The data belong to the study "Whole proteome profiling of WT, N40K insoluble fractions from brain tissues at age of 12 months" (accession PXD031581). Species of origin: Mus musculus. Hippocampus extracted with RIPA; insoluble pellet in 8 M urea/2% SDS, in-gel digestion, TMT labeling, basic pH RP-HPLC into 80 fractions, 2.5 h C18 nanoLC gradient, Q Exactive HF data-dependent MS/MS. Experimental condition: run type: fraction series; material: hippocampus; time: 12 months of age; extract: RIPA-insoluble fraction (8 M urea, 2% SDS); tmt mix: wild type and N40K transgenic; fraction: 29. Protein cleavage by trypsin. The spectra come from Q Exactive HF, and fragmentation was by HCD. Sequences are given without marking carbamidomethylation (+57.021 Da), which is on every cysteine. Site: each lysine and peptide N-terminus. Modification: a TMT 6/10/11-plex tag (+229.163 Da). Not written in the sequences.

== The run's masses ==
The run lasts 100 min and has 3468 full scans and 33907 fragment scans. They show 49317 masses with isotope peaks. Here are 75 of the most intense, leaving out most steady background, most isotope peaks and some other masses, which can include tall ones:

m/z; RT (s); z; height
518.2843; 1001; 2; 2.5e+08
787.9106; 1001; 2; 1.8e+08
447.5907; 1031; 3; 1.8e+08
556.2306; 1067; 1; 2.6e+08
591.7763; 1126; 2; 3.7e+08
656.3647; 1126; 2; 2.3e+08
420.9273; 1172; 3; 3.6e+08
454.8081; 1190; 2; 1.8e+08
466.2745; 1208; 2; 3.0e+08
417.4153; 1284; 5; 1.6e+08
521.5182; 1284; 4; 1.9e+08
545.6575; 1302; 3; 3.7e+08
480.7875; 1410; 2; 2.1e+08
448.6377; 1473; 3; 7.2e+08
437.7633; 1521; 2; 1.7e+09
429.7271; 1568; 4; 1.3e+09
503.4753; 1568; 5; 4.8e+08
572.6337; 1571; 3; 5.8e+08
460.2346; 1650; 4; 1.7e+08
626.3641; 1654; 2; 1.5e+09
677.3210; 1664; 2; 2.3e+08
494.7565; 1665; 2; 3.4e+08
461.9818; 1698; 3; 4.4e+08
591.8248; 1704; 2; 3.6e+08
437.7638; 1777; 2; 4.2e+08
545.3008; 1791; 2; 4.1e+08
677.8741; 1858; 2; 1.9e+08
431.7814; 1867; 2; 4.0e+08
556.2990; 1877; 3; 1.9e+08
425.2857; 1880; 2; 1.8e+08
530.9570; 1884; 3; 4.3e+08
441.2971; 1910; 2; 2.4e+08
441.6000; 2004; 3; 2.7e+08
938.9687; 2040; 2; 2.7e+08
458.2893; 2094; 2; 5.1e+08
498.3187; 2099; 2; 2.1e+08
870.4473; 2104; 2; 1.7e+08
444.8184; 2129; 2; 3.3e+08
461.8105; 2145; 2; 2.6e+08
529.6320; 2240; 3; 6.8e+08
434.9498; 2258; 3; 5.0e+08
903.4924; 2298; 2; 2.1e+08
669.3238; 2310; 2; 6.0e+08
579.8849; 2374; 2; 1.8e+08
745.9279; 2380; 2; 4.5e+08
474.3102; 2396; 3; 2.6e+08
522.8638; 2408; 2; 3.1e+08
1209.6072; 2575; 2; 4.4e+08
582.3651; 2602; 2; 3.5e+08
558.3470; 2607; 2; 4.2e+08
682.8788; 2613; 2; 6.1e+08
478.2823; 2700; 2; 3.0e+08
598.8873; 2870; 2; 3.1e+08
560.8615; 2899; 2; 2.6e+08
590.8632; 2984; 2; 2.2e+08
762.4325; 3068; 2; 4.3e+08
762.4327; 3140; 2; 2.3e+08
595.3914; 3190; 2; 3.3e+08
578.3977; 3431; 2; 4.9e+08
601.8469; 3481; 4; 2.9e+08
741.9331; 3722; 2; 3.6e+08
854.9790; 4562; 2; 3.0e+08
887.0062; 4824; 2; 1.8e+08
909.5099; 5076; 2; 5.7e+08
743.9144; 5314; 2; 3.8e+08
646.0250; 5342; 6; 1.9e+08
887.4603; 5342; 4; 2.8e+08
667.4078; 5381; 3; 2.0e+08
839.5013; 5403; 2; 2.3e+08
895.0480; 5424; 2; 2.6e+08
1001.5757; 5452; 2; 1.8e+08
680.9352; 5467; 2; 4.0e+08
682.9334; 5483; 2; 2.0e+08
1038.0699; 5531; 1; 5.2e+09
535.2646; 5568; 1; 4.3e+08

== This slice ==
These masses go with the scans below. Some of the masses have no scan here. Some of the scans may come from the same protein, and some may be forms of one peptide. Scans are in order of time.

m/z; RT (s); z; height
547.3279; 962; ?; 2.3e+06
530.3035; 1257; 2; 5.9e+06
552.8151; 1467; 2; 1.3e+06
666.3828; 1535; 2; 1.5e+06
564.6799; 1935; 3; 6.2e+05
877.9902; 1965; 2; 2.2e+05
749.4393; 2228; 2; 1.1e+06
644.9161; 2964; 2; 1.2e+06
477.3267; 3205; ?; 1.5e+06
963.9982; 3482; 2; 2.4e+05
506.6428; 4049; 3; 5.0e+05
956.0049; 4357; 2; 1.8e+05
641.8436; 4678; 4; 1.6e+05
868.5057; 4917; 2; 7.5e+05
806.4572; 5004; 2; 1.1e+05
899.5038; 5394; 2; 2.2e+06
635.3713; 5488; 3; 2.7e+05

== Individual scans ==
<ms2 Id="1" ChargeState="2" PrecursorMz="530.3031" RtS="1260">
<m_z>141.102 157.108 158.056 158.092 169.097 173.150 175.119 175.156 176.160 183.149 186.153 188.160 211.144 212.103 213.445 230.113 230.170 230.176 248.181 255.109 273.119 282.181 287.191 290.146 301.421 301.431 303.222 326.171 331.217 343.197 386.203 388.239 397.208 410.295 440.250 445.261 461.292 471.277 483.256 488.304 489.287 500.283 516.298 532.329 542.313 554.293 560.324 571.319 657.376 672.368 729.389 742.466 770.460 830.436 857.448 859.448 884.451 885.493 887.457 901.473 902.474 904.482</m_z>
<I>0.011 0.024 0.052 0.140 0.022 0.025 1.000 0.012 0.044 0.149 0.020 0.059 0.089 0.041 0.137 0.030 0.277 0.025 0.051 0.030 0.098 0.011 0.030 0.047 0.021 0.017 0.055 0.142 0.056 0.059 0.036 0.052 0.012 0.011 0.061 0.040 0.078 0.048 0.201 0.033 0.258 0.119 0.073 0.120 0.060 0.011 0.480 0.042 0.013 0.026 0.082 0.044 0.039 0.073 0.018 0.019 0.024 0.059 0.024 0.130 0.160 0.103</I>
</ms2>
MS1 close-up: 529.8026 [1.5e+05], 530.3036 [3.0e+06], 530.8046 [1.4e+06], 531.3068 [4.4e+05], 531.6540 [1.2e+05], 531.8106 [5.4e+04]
Fragment assignments:
141.102 → int(AP-CO)
157.108 → y1-H2O
158.092 → y1-NH3
169.097 → int(AP)
175.119 → y1
183.149 → int(PL-CO)
211.144 → int(PL)
212.103 → int(GTA-H2O)
230.113 → int(GTA)
230.170 → intact tag
273.119 → y2-NH3
282.181 → int(APL)
290.146 → y2
303.222 → a1
326.171 → int(PLD)
331.217 → b1
386.203 → y3-NH3
388.239 → b2
397.208 → int(APLD)
461.292 → a3
471.277 → b3-H2O
483.256 → y4-NH3
489.287 → b3
500.283 → y4
532.329 → a4
542.313 → b4-H2O
554.293 → y5-NH3
560.324 → b4
571.319 → y5
657.376 → b5
672.368 → y6
729.389 → y7
742.466 → a6
770.460 → b6
885.493 → b7
Candidates, best first:
* TGTAPLDR, near certain, 99%
From: Mitochondrial adenyl nucleotide antiporter SLC25A23 (Slc25a23, Q6GQS1) (or a close relative)

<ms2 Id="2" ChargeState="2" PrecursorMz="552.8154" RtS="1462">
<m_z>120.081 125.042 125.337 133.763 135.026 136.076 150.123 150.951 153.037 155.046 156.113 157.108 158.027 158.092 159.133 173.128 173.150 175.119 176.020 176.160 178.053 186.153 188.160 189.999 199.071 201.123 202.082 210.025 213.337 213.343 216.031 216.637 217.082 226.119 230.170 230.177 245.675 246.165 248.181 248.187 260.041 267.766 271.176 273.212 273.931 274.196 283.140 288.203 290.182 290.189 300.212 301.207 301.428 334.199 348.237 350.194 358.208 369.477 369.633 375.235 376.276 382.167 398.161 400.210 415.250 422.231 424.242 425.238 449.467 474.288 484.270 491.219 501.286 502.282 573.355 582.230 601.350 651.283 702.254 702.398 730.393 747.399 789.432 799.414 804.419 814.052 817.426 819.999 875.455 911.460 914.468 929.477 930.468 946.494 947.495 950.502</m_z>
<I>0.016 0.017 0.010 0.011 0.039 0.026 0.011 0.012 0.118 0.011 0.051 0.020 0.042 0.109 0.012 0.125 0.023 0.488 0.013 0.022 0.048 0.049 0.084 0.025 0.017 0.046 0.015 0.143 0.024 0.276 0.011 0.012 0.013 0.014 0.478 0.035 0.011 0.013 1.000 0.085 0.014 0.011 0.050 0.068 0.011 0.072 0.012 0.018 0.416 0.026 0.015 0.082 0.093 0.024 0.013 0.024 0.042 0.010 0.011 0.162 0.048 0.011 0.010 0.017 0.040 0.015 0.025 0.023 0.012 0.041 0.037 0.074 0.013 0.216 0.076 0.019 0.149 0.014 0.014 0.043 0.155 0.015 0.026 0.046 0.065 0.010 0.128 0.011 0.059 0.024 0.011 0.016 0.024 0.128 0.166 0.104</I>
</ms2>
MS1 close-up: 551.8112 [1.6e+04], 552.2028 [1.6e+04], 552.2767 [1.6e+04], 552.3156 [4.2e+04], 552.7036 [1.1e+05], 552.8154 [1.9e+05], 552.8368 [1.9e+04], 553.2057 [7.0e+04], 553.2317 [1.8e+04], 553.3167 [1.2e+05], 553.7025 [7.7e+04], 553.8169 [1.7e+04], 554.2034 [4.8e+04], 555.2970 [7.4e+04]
Fragment assignments:
157.108 → y1-H2O
158.092 → y1-NH3
175.119 → y1
202.082 → int(GGS)
230.170 → intact tag
271.176 → y2-NH3
273.212 → a1
288.203 → y2
301.207 → b1
358.208 → y3-NH3
375.235 → y3
415.250 → b3
474.288 → a4
484.270 → b4-H2O
502.282 → b4
573.355 → a5
601.350 → b5
702.398 → a6
730.393 → b6
747.399 → y7
789.432 → a7
799.414 → b7-H2O
804.419 → y8
817.426 → b7
Candidates, best first:
* AGGSVESLR, near certain, 99%
From: SAM and SH3 domain-containing protein 1 (Sash1, P59808)

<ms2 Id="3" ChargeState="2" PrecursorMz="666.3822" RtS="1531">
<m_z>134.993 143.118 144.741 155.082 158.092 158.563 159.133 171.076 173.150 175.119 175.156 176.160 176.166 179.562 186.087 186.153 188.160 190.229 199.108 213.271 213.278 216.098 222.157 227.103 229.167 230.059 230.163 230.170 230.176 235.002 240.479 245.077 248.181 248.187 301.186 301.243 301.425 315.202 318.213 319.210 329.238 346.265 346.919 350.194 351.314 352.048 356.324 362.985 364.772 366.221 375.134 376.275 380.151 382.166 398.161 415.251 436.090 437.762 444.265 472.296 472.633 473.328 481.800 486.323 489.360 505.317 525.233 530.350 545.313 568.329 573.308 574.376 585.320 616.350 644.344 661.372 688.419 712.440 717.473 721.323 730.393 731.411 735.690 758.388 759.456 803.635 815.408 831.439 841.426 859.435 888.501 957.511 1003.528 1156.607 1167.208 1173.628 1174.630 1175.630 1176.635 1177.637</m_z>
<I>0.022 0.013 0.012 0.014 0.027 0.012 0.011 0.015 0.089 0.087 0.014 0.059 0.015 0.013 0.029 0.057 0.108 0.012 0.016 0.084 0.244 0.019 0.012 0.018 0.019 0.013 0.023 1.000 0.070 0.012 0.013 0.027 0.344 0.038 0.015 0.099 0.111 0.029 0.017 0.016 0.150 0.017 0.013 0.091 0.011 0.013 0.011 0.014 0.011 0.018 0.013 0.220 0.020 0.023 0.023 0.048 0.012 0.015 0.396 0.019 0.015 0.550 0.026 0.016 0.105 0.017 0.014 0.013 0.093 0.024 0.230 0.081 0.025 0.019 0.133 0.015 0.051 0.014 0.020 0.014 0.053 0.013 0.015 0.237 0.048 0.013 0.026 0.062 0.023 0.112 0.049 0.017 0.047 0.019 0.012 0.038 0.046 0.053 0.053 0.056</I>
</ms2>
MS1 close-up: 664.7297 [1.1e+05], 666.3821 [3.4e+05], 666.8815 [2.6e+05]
Fragment assignments:
230.170 → intact tag
301.243 → a1
329.238 → b1
376.275 → y1
444.265 → b2
473.328 → y2
545.313 → a3
573.308 → b3
574.376 → y3
616.350 → a4
644.344 → b4
688.419 → y4
730.393 → a5
758.388 → b5
759.456 → y5
831.439 → a6
841.426 → b6-H2O
859.435 → b6
888.501 → y6
1003.528 → y7
Candidates, best first:
* VDEANTPK, near certain, 99%
From: Kinase suppressor of Ras 2 (Ksr2, Q3UVC0)

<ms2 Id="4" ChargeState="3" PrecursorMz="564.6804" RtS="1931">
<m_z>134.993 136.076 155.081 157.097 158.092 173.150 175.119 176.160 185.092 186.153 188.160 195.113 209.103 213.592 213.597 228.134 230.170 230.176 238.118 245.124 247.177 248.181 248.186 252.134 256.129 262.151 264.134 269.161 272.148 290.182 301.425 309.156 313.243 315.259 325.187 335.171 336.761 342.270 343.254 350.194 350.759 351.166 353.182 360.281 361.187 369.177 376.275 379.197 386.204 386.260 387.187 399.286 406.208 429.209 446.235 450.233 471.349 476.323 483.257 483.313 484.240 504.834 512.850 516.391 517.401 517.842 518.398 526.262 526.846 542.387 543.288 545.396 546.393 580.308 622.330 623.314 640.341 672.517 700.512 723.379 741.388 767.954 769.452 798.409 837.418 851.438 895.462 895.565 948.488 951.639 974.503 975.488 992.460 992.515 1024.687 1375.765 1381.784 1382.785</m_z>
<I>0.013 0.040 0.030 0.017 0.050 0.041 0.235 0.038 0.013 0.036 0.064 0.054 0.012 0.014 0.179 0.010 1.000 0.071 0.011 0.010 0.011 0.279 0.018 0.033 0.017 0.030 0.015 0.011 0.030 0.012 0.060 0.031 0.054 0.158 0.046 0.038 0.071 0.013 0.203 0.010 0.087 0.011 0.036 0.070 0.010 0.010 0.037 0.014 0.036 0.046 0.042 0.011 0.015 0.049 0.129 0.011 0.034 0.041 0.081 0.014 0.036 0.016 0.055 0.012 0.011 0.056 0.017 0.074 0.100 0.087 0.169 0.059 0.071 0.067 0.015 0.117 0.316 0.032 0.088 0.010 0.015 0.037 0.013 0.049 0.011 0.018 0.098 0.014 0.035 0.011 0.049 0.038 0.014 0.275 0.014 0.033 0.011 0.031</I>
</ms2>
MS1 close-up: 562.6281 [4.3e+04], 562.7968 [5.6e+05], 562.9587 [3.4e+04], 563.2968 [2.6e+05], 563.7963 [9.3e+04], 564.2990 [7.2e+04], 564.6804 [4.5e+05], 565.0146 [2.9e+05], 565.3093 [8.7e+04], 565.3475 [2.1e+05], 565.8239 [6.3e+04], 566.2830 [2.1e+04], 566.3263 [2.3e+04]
Fragment assignments:
155.081 → int(PG)
157.097 → int(PS-CO)
158.092 → y1-NH3
175.119 → y1
185.092 → int(PS)
195.113 → int(PP)
230.170 → intact tag
238.118 → int(PGT-H2O)
245.124 → y2-NH3
252.134 → int(PPG)
256.129 → int(PGT)
262.151 → y2
272.148 → y5^2
315.259 → a1
343.254 → b1
350.759 → b2^2
353.182 → int(PPGT)
369.177 → int(PPSS)
379.197 → int(PPPS)
399.286 → b3^2
429.209 → y4-NH3
446.235 → y4
450.233 → int(PPGTP)
476.323 → b5^2
517.842 → b6-H2O^2
526.262 → y5-NH3
526.846 → b6^2
543.288 → y5
622.330 → y6-H2O
623.314 → y6-NH3
640.341 → y6
672.517 → a2
700.512 → b2
723.379 → y7-H2O
741.388 → y7
798.409 → y8
895.462 → y9
951.639 → b5
974.503 → y10-H2O
975.488 → y10-NH3
992.515 → y10
Candidates, best first:
* LKPPGTPPPSSR, near certain, 99%
From: Kinase suppressor of Ras 2 (Ksr2, Q3UVC0)

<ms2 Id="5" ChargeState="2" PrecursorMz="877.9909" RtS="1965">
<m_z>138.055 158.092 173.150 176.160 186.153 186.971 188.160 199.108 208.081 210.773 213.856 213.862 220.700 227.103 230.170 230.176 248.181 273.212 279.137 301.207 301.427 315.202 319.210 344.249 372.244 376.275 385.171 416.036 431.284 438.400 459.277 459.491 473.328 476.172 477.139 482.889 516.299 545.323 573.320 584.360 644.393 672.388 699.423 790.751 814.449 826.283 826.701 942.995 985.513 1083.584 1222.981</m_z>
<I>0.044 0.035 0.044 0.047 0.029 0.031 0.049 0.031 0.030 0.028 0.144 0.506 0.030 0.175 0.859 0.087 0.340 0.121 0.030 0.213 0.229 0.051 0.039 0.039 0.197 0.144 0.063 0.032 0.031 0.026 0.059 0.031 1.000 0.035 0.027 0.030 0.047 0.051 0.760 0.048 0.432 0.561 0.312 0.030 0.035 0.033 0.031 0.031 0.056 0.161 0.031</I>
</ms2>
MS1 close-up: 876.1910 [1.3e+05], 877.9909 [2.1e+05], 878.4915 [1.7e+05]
Fragment assignments:
199.108 → int(PE-CO)
227.103 → int(PE)
230.170 → intact tag
273.212 → a1
301.207 → b1
344.249 → a2
372.244 → b2
376.275 → y1
385.171 → int(PESA)
431.284 → a3
459.277 → b3
473.328 → y2
516.299 → b4
545.323 → a5
573.320 → b5
584.360 → y3-H2O
644.393 → a6
672.388 → b6
699.423 → y4
985.513 → b9
1083.584 → y8
Candidates, best first:
* AASGGVPESAPEPK, near certain, 99%
From: Potassium/sodium hyperpolarization-activated cyclic nucleotide-gated channel 3 (Hcn3, O88705)

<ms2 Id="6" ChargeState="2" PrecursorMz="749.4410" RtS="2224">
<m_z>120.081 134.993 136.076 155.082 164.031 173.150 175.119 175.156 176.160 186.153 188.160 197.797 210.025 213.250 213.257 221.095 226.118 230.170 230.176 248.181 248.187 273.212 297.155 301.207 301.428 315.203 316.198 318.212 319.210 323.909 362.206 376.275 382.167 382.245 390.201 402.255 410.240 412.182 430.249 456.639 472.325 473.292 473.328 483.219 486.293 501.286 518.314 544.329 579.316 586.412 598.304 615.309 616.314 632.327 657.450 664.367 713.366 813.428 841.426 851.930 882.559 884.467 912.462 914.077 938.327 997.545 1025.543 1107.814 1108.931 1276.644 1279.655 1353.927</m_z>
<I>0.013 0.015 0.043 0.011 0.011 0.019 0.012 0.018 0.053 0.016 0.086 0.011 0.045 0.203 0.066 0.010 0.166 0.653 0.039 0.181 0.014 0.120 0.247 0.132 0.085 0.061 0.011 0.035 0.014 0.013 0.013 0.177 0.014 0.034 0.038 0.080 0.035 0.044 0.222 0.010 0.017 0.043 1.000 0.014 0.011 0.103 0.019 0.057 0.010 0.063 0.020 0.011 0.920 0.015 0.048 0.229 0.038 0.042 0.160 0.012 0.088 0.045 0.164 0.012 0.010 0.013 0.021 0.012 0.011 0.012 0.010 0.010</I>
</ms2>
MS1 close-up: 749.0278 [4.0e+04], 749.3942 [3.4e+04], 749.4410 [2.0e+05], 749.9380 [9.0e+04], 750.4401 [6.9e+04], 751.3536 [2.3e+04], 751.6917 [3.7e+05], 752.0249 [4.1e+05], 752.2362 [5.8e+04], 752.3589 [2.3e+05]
Fragment assignments:
226.118 → int(PQ)
230.170 → intact tag
273.212 → a1
297.155 → int(PQA)
301.207 → b1
376.275 → y1
402.255 → a2
410.240 → int(PQAI)
412.182 → int(ADPQ)
430.249 → b2
473.292 → a3
473.328 → y2
501.286 → b3
586.412 → y3
598.304 → b4-H2O
616.314 → b4
657.450 → y4
713.366 → b5
813.428 → a6
841.426 → b6
882.559 → y6
884.467 → a7
912.462 → b7
997.545 → a8
1025.543 → b8
Candidates, best first:
* AEADPQAIPK, near certain, 99%
From: Methyl-CpG-binding protein 2 (Mecp2, Q9Z2D6)

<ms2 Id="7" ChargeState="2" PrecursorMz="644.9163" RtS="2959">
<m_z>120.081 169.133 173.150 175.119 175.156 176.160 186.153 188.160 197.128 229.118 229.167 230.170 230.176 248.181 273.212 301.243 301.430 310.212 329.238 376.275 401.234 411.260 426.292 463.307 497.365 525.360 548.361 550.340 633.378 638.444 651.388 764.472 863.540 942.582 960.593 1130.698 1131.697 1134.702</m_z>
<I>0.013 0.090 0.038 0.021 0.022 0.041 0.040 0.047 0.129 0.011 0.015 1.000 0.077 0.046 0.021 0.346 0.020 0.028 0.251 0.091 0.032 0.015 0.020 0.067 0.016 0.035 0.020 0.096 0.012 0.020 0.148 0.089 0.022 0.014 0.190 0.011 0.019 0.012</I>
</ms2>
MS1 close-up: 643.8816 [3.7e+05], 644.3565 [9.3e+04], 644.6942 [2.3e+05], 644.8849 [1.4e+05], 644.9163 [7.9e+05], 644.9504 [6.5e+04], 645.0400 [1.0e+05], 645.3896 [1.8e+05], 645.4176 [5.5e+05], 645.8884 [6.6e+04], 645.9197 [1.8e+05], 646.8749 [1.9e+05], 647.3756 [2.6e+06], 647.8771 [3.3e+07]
Fragment assignments:
169.133 → int(PV-CO)
197.128 → int(PV)
230.170 → intact tag
301.243 → a1
310.212 → int(PVI)
329.238 → b1
376.275 → y1
411.260 → int(PVIT)
426.292 → b2
463.307 → y2
497.365 → a3
525.360 → b3
550.340 → y3
633.378 → y4-H2O
638.444 → b4
651.388 → y4
764.472 → y5
863.540 → y6
942.582 → y7-H2O
960.593 → y7
Candidates, best first:
* VPVITSSK, near certain, 99%
From: BTB/POZ domain-containing adapter for CUL3-mediated RhoA degradation protein 3 (Kctd10, Q922M3)

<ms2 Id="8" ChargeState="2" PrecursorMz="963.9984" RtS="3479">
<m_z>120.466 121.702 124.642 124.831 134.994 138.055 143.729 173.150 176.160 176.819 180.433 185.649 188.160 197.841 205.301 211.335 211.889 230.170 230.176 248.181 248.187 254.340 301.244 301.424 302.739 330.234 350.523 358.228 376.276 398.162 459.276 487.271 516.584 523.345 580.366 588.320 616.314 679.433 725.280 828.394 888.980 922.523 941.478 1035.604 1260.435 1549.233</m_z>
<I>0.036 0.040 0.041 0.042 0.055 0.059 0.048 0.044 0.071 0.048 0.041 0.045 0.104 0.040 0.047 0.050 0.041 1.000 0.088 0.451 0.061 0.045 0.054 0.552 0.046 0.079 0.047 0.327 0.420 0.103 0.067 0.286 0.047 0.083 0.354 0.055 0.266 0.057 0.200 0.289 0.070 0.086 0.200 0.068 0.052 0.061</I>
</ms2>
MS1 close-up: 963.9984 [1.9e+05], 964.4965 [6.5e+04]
Fragment assignments:
230.170 → intact tag
330.234 → a1
358.228 → b1
376.276 → y1
459.276 → a2
487.271 → b2
523.345 → y2
580.366 → y3
588.320 → a3
616.314 → b3
679.433 → y4
828.394 → b5-CH4SO
922.523 → y6
941.478 → b6-CH4SO
1035.604 → y7
Candidates, best first:
* QEEM[Oxidation]ELNEVGFK, near certain, 99%
From: Oligophrenin-1 (Ophn1, Q99J31)

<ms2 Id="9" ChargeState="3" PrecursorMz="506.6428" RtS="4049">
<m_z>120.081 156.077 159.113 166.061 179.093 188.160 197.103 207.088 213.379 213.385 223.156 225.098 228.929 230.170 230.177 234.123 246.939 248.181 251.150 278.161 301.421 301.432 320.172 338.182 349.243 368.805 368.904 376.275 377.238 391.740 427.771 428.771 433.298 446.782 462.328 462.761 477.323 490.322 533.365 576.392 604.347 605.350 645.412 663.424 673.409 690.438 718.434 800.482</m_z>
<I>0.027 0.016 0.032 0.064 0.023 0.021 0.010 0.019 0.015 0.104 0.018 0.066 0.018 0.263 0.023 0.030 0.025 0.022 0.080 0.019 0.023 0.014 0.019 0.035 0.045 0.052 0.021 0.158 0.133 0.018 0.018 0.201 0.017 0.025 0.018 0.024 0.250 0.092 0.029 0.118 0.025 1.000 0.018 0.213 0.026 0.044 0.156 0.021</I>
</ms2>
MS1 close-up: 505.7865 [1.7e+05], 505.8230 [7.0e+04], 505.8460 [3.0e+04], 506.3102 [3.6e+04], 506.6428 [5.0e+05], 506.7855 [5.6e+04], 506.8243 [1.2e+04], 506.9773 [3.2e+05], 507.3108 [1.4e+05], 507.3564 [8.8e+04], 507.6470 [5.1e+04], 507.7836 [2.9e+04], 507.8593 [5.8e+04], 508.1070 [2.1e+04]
Fragment assignments:
120.081 → immonium F
197.103 → int(HS-CO)
207.088 → int(HS-H2O)
223.156 → int(IH-CO)
225.098 → int(HS)
230.170 → intact tag
251.150 → int(IH)
320.172 → int(IHS-H2O)
338.182 → int(IHS)
349.243 → a1
376.275 → y1
377.238 → b1
391.740 → y5-H2O^2
462.328 → a2
462.761 → b6-H2O^2
477.323 → y2
490.322 → b2
576.392 → y3
605.350 → b3
645.412 → y4-H2O
663.424 → y4
690.438 → a4
718.434 → b4
800.482 → y5
Candidates, best first:
* FLDIHSVTK, near certain, 99%
From: Protein unc-79 homolog (Unc79, Q0KK59)

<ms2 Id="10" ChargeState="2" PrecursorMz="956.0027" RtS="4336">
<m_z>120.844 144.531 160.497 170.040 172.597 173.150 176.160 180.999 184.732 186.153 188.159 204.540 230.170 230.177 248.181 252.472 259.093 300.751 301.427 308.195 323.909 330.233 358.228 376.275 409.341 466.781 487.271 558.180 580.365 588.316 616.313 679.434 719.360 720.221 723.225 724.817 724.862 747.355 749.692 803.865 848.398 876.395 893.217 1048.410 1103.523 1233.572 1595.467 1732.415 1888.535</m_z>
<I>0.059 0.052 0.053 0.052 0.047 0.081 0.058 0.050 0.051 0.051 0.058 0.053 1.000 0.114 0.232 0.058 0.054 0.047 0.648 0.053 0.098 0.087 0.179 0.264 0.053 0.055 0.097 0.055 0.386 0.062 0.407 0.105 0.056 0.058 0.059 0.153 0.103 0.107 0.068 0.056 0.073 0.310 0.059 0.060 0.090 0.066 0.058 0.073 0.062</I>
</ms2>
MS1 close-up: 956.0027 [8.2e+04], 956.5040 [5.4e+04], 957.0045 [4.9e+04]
Against scan 8, the neutral mass is about 15.99 Da lighter. Shared peaks include scan 8's b1, b2, b3, y1, y3 and y4.
Fragment assignments:
230.170 → intact tag
330.233 → a1
358.228 → b1
376.275 → y1
487.271 → b2
580.365 → y3
588.316 → a3
616.313 → b3
679.434 → y4
719.360 → a4
747.355 → b4
848.398 → a5
876.395 → b5
1103.523 → b7
Candidates, best first:
* QEEMELNEVGFK, near certain, 99%
From: Oligophrenin-1 (Ophn1, Q99J31)

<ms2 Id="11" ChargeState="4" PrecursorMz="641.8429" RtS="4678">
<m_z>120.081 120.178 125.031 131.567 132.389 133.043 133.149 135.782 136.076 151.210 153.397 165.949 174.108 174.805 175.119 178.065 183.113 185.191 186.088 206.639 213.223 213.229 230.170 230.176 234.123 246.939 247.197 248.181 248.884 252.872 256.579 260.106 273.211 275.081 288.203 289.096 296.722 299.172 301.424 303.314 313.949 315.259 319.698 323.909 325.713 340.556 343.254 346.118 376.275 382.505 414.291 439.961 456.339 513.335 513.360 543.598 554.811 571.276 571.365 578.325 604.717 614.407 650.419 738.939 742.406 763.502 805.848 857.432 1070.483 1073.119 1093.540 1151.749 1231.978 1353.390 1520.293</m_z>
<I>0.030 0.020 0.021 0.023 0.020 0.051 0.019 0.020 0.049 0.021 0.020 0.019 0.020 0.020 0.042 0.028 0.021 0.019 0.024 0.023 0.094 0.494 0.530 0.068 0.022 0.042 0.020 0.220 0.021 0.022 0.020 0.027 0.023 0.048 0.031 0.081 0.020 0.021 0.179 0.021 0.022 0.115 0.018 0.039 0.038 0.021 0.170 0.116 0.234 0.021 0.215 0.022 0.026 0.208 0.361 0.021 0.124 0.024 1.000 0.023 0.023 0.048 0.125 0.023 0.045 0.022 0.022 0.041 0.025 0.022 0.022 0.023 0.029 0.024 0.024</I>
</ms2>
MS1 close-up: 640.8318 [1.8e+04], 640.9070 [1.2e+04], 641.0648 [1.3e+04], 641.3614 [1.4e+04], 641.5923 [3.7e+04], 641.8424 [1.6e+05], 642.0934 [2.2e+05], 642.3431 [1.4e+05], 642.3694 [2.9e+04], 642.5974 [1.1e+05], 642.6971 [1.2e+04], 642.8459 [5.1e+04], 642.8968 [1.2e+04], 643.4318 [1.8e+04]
Fragment assignments:
133.043 → immonium C(cam)
230.170 → intact tag
299.172 → int(NAL)
315.259 → a1
325.713 → b4^2
343.254 → b1
346.118 → int(CNA)
376.275 → y1
414.291 → b2
513.335 → y2
513.360 → b3
554.811 → b8^2
650.419 → b4
742.406 → y4
763.502 → b5
857.432 → y5
Candidates, best first:
* IAVHLCNALVCQVDNDHK, near certain, 99%
From: Protein zer-1 homolog (Zer1, Q80ZJ6)

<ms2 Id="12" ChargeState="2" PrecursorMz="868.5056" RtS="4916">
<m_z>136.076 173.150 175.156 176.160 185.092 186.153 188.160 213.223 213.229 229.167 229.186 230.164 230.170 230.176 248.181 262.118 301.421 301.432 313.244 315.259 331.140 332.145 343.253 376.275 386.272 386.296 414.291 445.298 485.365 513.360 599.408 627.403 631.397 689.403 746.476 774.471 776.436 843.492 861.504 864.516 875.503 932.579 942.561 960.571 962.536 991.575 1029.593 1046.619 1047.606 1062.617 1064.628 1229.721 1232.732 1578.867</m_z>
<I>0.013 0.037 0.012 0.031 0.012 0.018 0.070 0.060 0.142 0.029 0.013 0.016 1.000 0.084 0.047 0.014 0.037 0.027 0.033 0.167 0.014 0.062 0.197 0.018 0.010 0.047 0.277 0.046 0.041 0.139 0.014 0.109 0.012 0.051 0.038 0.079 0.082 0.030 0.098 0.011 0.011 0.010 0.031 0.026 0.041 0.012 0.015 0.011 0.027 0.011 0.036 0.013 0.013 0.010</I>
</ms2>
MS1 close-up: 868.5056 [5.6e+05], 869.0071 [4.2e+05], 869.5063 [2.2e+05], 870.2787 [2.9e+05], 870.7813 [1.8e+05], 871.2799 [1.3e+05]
Fragment assignments:
185.092 → int(PS)
230.170 → intact tag
262.118 → int(NF)
315.259 → a1
332.145 → y3
343.253 → b1
386.296 → a2
414.291 → b2
445.298 → int(SK)
485.365 → a3
513.360 → b3
599.408 → a4
627.403 → b4
631.397 → int(SVSK)
689.403 → y4
746.476 → a5
774.471 → b5
776.436 → y5
843.492 → b6-H2O
861.504 → b6
875.503 → y6
932.579 → a7
942.561 → b7-H2O
960.571 → b7
962.536 → y7
1029.593 → b8-H2O
1047.606 → b8
Candidates, best first:
* LAVNFSVSKPSE, near certain, 99%
From: 5'-3' exoribonuclease 1 (Xrn1, P97789)

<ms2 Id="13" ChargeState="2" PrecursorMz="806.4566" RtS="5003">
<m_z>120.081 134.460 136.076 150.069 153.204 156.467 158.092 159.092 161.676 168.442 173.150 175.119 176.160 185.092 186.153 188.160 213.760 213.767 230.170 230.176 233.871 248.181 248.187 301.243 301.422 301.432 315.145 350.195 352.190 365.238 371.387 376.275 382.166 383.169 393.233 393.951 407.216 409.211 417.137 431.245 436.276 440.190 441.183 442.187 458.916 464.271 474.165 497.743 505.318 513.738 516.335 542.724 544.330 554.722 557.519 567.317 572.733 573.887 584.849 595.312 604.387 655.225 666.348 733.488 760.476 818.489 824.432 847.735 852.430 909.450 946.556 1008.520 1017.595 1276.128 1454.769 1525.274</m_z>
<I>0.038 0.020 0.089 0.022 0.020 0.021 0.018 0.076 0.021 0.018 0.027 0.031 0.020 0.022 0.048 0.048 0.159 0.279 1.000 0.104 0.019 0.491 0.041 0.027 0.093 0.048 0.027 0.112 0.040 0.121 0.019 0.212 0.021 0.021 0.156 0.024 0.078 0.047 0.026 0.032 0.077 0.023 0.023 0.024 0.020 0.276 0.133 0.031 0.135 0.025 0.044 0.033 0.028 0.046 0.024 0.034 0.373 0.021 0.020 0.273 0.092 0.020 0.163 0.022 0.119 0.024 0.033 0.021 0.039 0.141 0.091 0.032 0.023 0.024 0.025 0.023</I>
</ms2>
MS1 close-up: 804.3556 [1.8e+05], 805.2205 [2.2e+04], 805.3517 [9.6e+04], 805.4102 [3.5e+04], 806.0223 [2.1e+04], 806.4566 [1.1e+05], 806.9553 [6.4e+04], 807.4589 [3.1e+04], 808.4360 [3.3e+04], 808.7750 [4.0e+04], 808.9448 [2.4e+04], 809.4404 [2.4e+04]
Fragment assignments:
136.076 → immonium Y
159.092 → immonium W
230.170 → intact tag
315.145 → int(AWG)
365.238 → a1
376.275 → y1
393.233 → b1
436.276 → a2
464.271 → b2
505.318 → y2
567.317 → a3
595.312 → b3
604.387 → y3
666.348 → b4
760.476 → y5
824.432 → a5
852.430 → b5
909.450 → b6
946.556 → y6
1008.520 → b7
1017.595 → y7
Candidates, best first:
* YAMAWGVVEK, near certain, 99%
From: Serine beta-lactamase-like protein LACTB, mitochondrial (Lactb, Q9EP89)

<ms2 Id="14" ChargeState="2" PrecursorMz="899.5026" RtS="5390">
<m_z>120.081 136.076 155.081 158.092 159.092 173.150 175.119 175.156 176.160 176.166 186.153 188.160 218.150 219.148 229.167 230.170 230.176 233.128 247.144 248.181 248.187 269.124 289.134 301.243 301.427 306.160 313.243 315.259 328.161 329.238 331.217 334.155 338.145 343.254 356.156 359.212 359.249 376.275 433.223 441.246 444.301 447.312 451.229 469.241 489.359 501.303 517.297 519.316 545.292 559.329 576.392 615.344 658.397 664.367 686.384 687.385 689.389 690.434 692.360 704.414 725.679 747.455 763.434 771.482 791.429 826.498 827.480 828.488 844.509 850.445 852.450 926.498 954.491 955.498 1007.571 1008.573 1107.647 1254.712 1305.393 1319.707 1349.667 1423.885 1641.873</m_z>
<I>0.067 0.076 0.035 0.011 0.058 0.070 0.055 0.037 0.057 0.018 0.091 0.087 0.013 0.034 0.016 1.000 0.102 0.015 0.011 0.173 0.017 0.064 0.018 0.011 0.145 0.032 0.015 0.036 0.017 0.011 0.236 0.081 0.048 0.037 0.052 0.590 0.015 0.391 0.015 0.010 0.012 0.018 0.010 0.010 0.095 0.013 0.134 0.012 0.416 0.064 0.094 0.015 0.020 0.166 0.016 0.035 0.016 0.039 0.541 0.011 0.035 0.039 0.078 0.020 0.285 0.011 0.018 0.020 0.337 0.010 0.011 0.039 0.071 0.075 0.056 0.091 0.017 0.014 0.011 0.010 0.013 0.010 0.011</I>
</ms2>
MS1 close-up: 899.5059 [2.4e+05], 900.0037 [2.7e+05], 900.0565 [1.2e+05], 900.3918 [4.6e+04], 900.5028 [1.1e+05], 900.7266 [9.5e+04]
Fragment assignments:
120.081 → immonium F
136.076 → immonium Y
155.081 → int(PG)
159.092 → immonium W
219.148 → int(FV-CO)
230.170 → intact tag
247.144 → int(FV)
269.124 → int(PGN)
306.160 → int(WF-CO)
331.217 → a1
334.155 → int(WF)
356.156 → int(PGNS)
359.212 → b1
359.249 → y1-NH3
376.275 → y1
433.223 → int(WFV)
469.241 → int(PGNSL)
489.359 → y2
517.297 → a2
545.292 → b2
576.392 → y3
664.367 → a3
690.434 → y4
692.360 → b3
747.455 → y5
763.434 → a4
791.429 → b4
826.498 → y6-H2O
827.480 → y6-NH3
844.509 → y6
926.498 → a5
954.491 → b5
955.498 → b5 13C
1007.571 → y7
Candidates, best first:
* EWFVYPGNSLK, near certain, 99%
From: Constitutive coactivator of peroxisome proliferator-activated receptor gamma (Fam120b, Q6RI63)

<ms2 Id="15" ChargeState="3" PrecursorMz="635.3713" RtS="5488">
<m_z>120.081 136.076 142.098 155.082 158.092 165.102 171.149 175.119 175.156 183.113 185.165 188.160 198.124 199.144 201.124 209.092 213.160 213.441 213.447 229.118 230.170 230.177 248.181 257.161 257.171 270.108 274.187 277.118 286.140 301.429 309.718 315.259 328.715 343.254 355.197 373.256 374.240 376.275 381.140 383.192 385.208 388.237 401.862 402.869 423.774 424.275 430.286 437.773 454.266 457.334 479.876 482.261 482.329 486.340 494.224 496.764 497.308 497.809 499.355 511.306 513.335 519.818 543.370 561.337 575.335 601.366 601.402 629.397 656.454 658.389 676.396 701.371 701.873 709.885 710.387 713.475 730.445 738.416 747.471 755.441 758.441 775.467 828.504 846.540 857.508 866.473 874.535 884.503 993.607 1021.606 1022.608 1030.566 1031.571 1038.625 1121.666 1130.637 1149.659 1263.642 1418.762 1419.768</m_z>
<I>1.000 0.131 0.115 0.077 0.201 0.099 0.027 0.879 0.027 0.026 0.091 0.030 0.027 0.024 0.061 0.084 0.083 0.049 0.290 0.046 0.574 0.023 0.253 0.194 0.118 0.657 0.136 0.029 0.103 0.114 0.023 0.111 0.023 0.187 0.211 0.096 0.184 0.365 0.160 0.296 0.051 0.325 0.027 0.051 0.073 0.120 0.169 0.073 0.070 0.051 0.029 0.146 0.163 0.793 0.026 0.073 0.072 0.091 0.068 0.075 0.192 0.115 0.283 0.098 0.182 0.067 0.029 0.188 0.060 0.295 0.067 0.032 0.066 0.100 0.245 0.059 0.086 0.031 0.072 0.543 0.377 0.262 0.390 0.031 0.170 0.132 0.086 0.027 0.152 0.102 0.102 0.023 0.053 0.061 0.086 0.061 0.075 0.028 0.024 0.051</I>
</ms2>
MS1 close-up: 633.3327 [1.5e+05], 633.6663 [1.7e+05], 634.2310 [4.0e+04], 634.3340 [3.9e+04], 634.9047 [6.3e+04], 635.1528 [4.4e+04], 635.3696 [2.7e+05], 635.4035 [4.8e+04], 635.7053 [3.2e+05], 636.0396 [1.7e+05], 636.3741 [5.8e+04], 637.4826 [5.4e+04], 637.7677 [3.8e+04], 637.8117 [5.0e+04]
Fragment assignments:
120.081 → immonium F
155.082 → int(PG)
158.092 → y1-NH3
171.149 → int(VV-CO)
175.119 → y1
185.165 → int(LV-CO)
199.144 → int(VV)
201.124 → int(EV-CO)
213.160 → int(LV)
229.118 → int(EV)
230.170 → intact tag
257.161 → y2-NH3
270.108 → int(PGD)
274.187 → y2
277.118 → int(FE)
286.140 → int(GDL)
315.259 → a1
343.254 → b1
373.256 → y3
383.192 → int(PGDL)
385.208 → int(GDLV)
388.237 → b4^2
437.773 → b5^2
482.261 → int(PGDLV)
482.329 → b2-NH3
486.340 → y4
499.355 → b2
511.306 → b6^2
575.335 → b7^2
601.366 → y5
629.397 → b3-NH3
658.389 → y6
701.371 → b10-NH3^2
709.885 → b10^2
738.416 → y7-NH3
747.471 → a4
755.441 → y7
758.441 → b4-NH3
775.467 → b4
846.540 → a5
857.508 → b5-NH3
866.473 → y8-NH3
874.535 → b5
993.607 → a6
1021.606 → b6
1022.608 → b6 13C
1030.566 → y9
1121.666 → a7
1149.659 → b7
1418.762 → b10
Candidates, best first:
* LRFEVFQPGDLVVR, near certain, 99%
From: Potassium/sodium hyperpolarization-activated cyclic nucleotide-gated channel 3 (Hcn3, O88705)

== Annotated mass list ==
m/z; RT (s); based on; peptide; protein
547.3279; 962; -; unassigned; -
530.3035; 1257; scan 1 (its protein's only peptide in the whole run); TGTAPLDR; Slc25a23 (or a close relative) (rests on one peptide)
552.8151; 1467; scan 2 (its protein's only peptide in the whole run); AGGSVESLR; Sash1 (rests on one peptide)
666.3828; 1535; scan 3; VDEANTPK; Ksr2
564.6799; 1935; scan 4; LKPPGTPPPSSR; Ksr2
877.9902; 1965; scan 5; AASGGVPESAPEPK; Hcn3
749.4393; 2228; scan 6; AEADPQAIPK; Mecp2
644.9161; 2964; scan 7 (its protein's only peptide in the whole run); VPVITSSK; Kctd10 (rests on one peptide)
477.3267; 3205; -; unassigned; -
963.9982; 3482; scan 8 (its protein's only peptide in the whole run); QEEM[Oxidation]ELNEVGFK; Ophn1 (rests on one peptide)
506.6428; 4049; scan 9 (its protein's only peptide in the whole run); FLDIHSVTK; Unc79 (rests on one peptide)
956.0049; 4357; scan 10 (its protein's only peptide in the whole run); QEEMELNEVGFK; Ophn1 (rests on one peptide)
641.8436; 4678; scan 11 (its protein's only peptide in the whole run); IAVHLCNALVCQVDNDHK; Zer1 (rests on one peptide)
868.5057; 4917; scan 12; LAVNFSVSKPSE; Xrn1
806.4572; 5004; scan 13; YAMAWGVVEK; Lactb
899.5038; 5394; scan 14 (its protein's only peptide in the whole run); EWFVYPGNSLK; Fam120b (rests on one peptide)
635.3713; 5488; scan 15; LRFEVFQPGDLVVR; Hcn3

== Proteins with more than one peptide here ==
- Scans 3 and 4: 2 peptides of Kinase suppressor of Ras 2 (Ksr2, Q3UVC0). These scans cover residues 286-297 and 323-330 of its 951 residues.
- Scans 5 and 15: 2 peptides of Potassium/sodium hyperpolarization-activated cyclic nucleotide-gated channel 3 (Hcn3, O88705). These scans cover residues 31-44 and 443-456 of its 779 residues.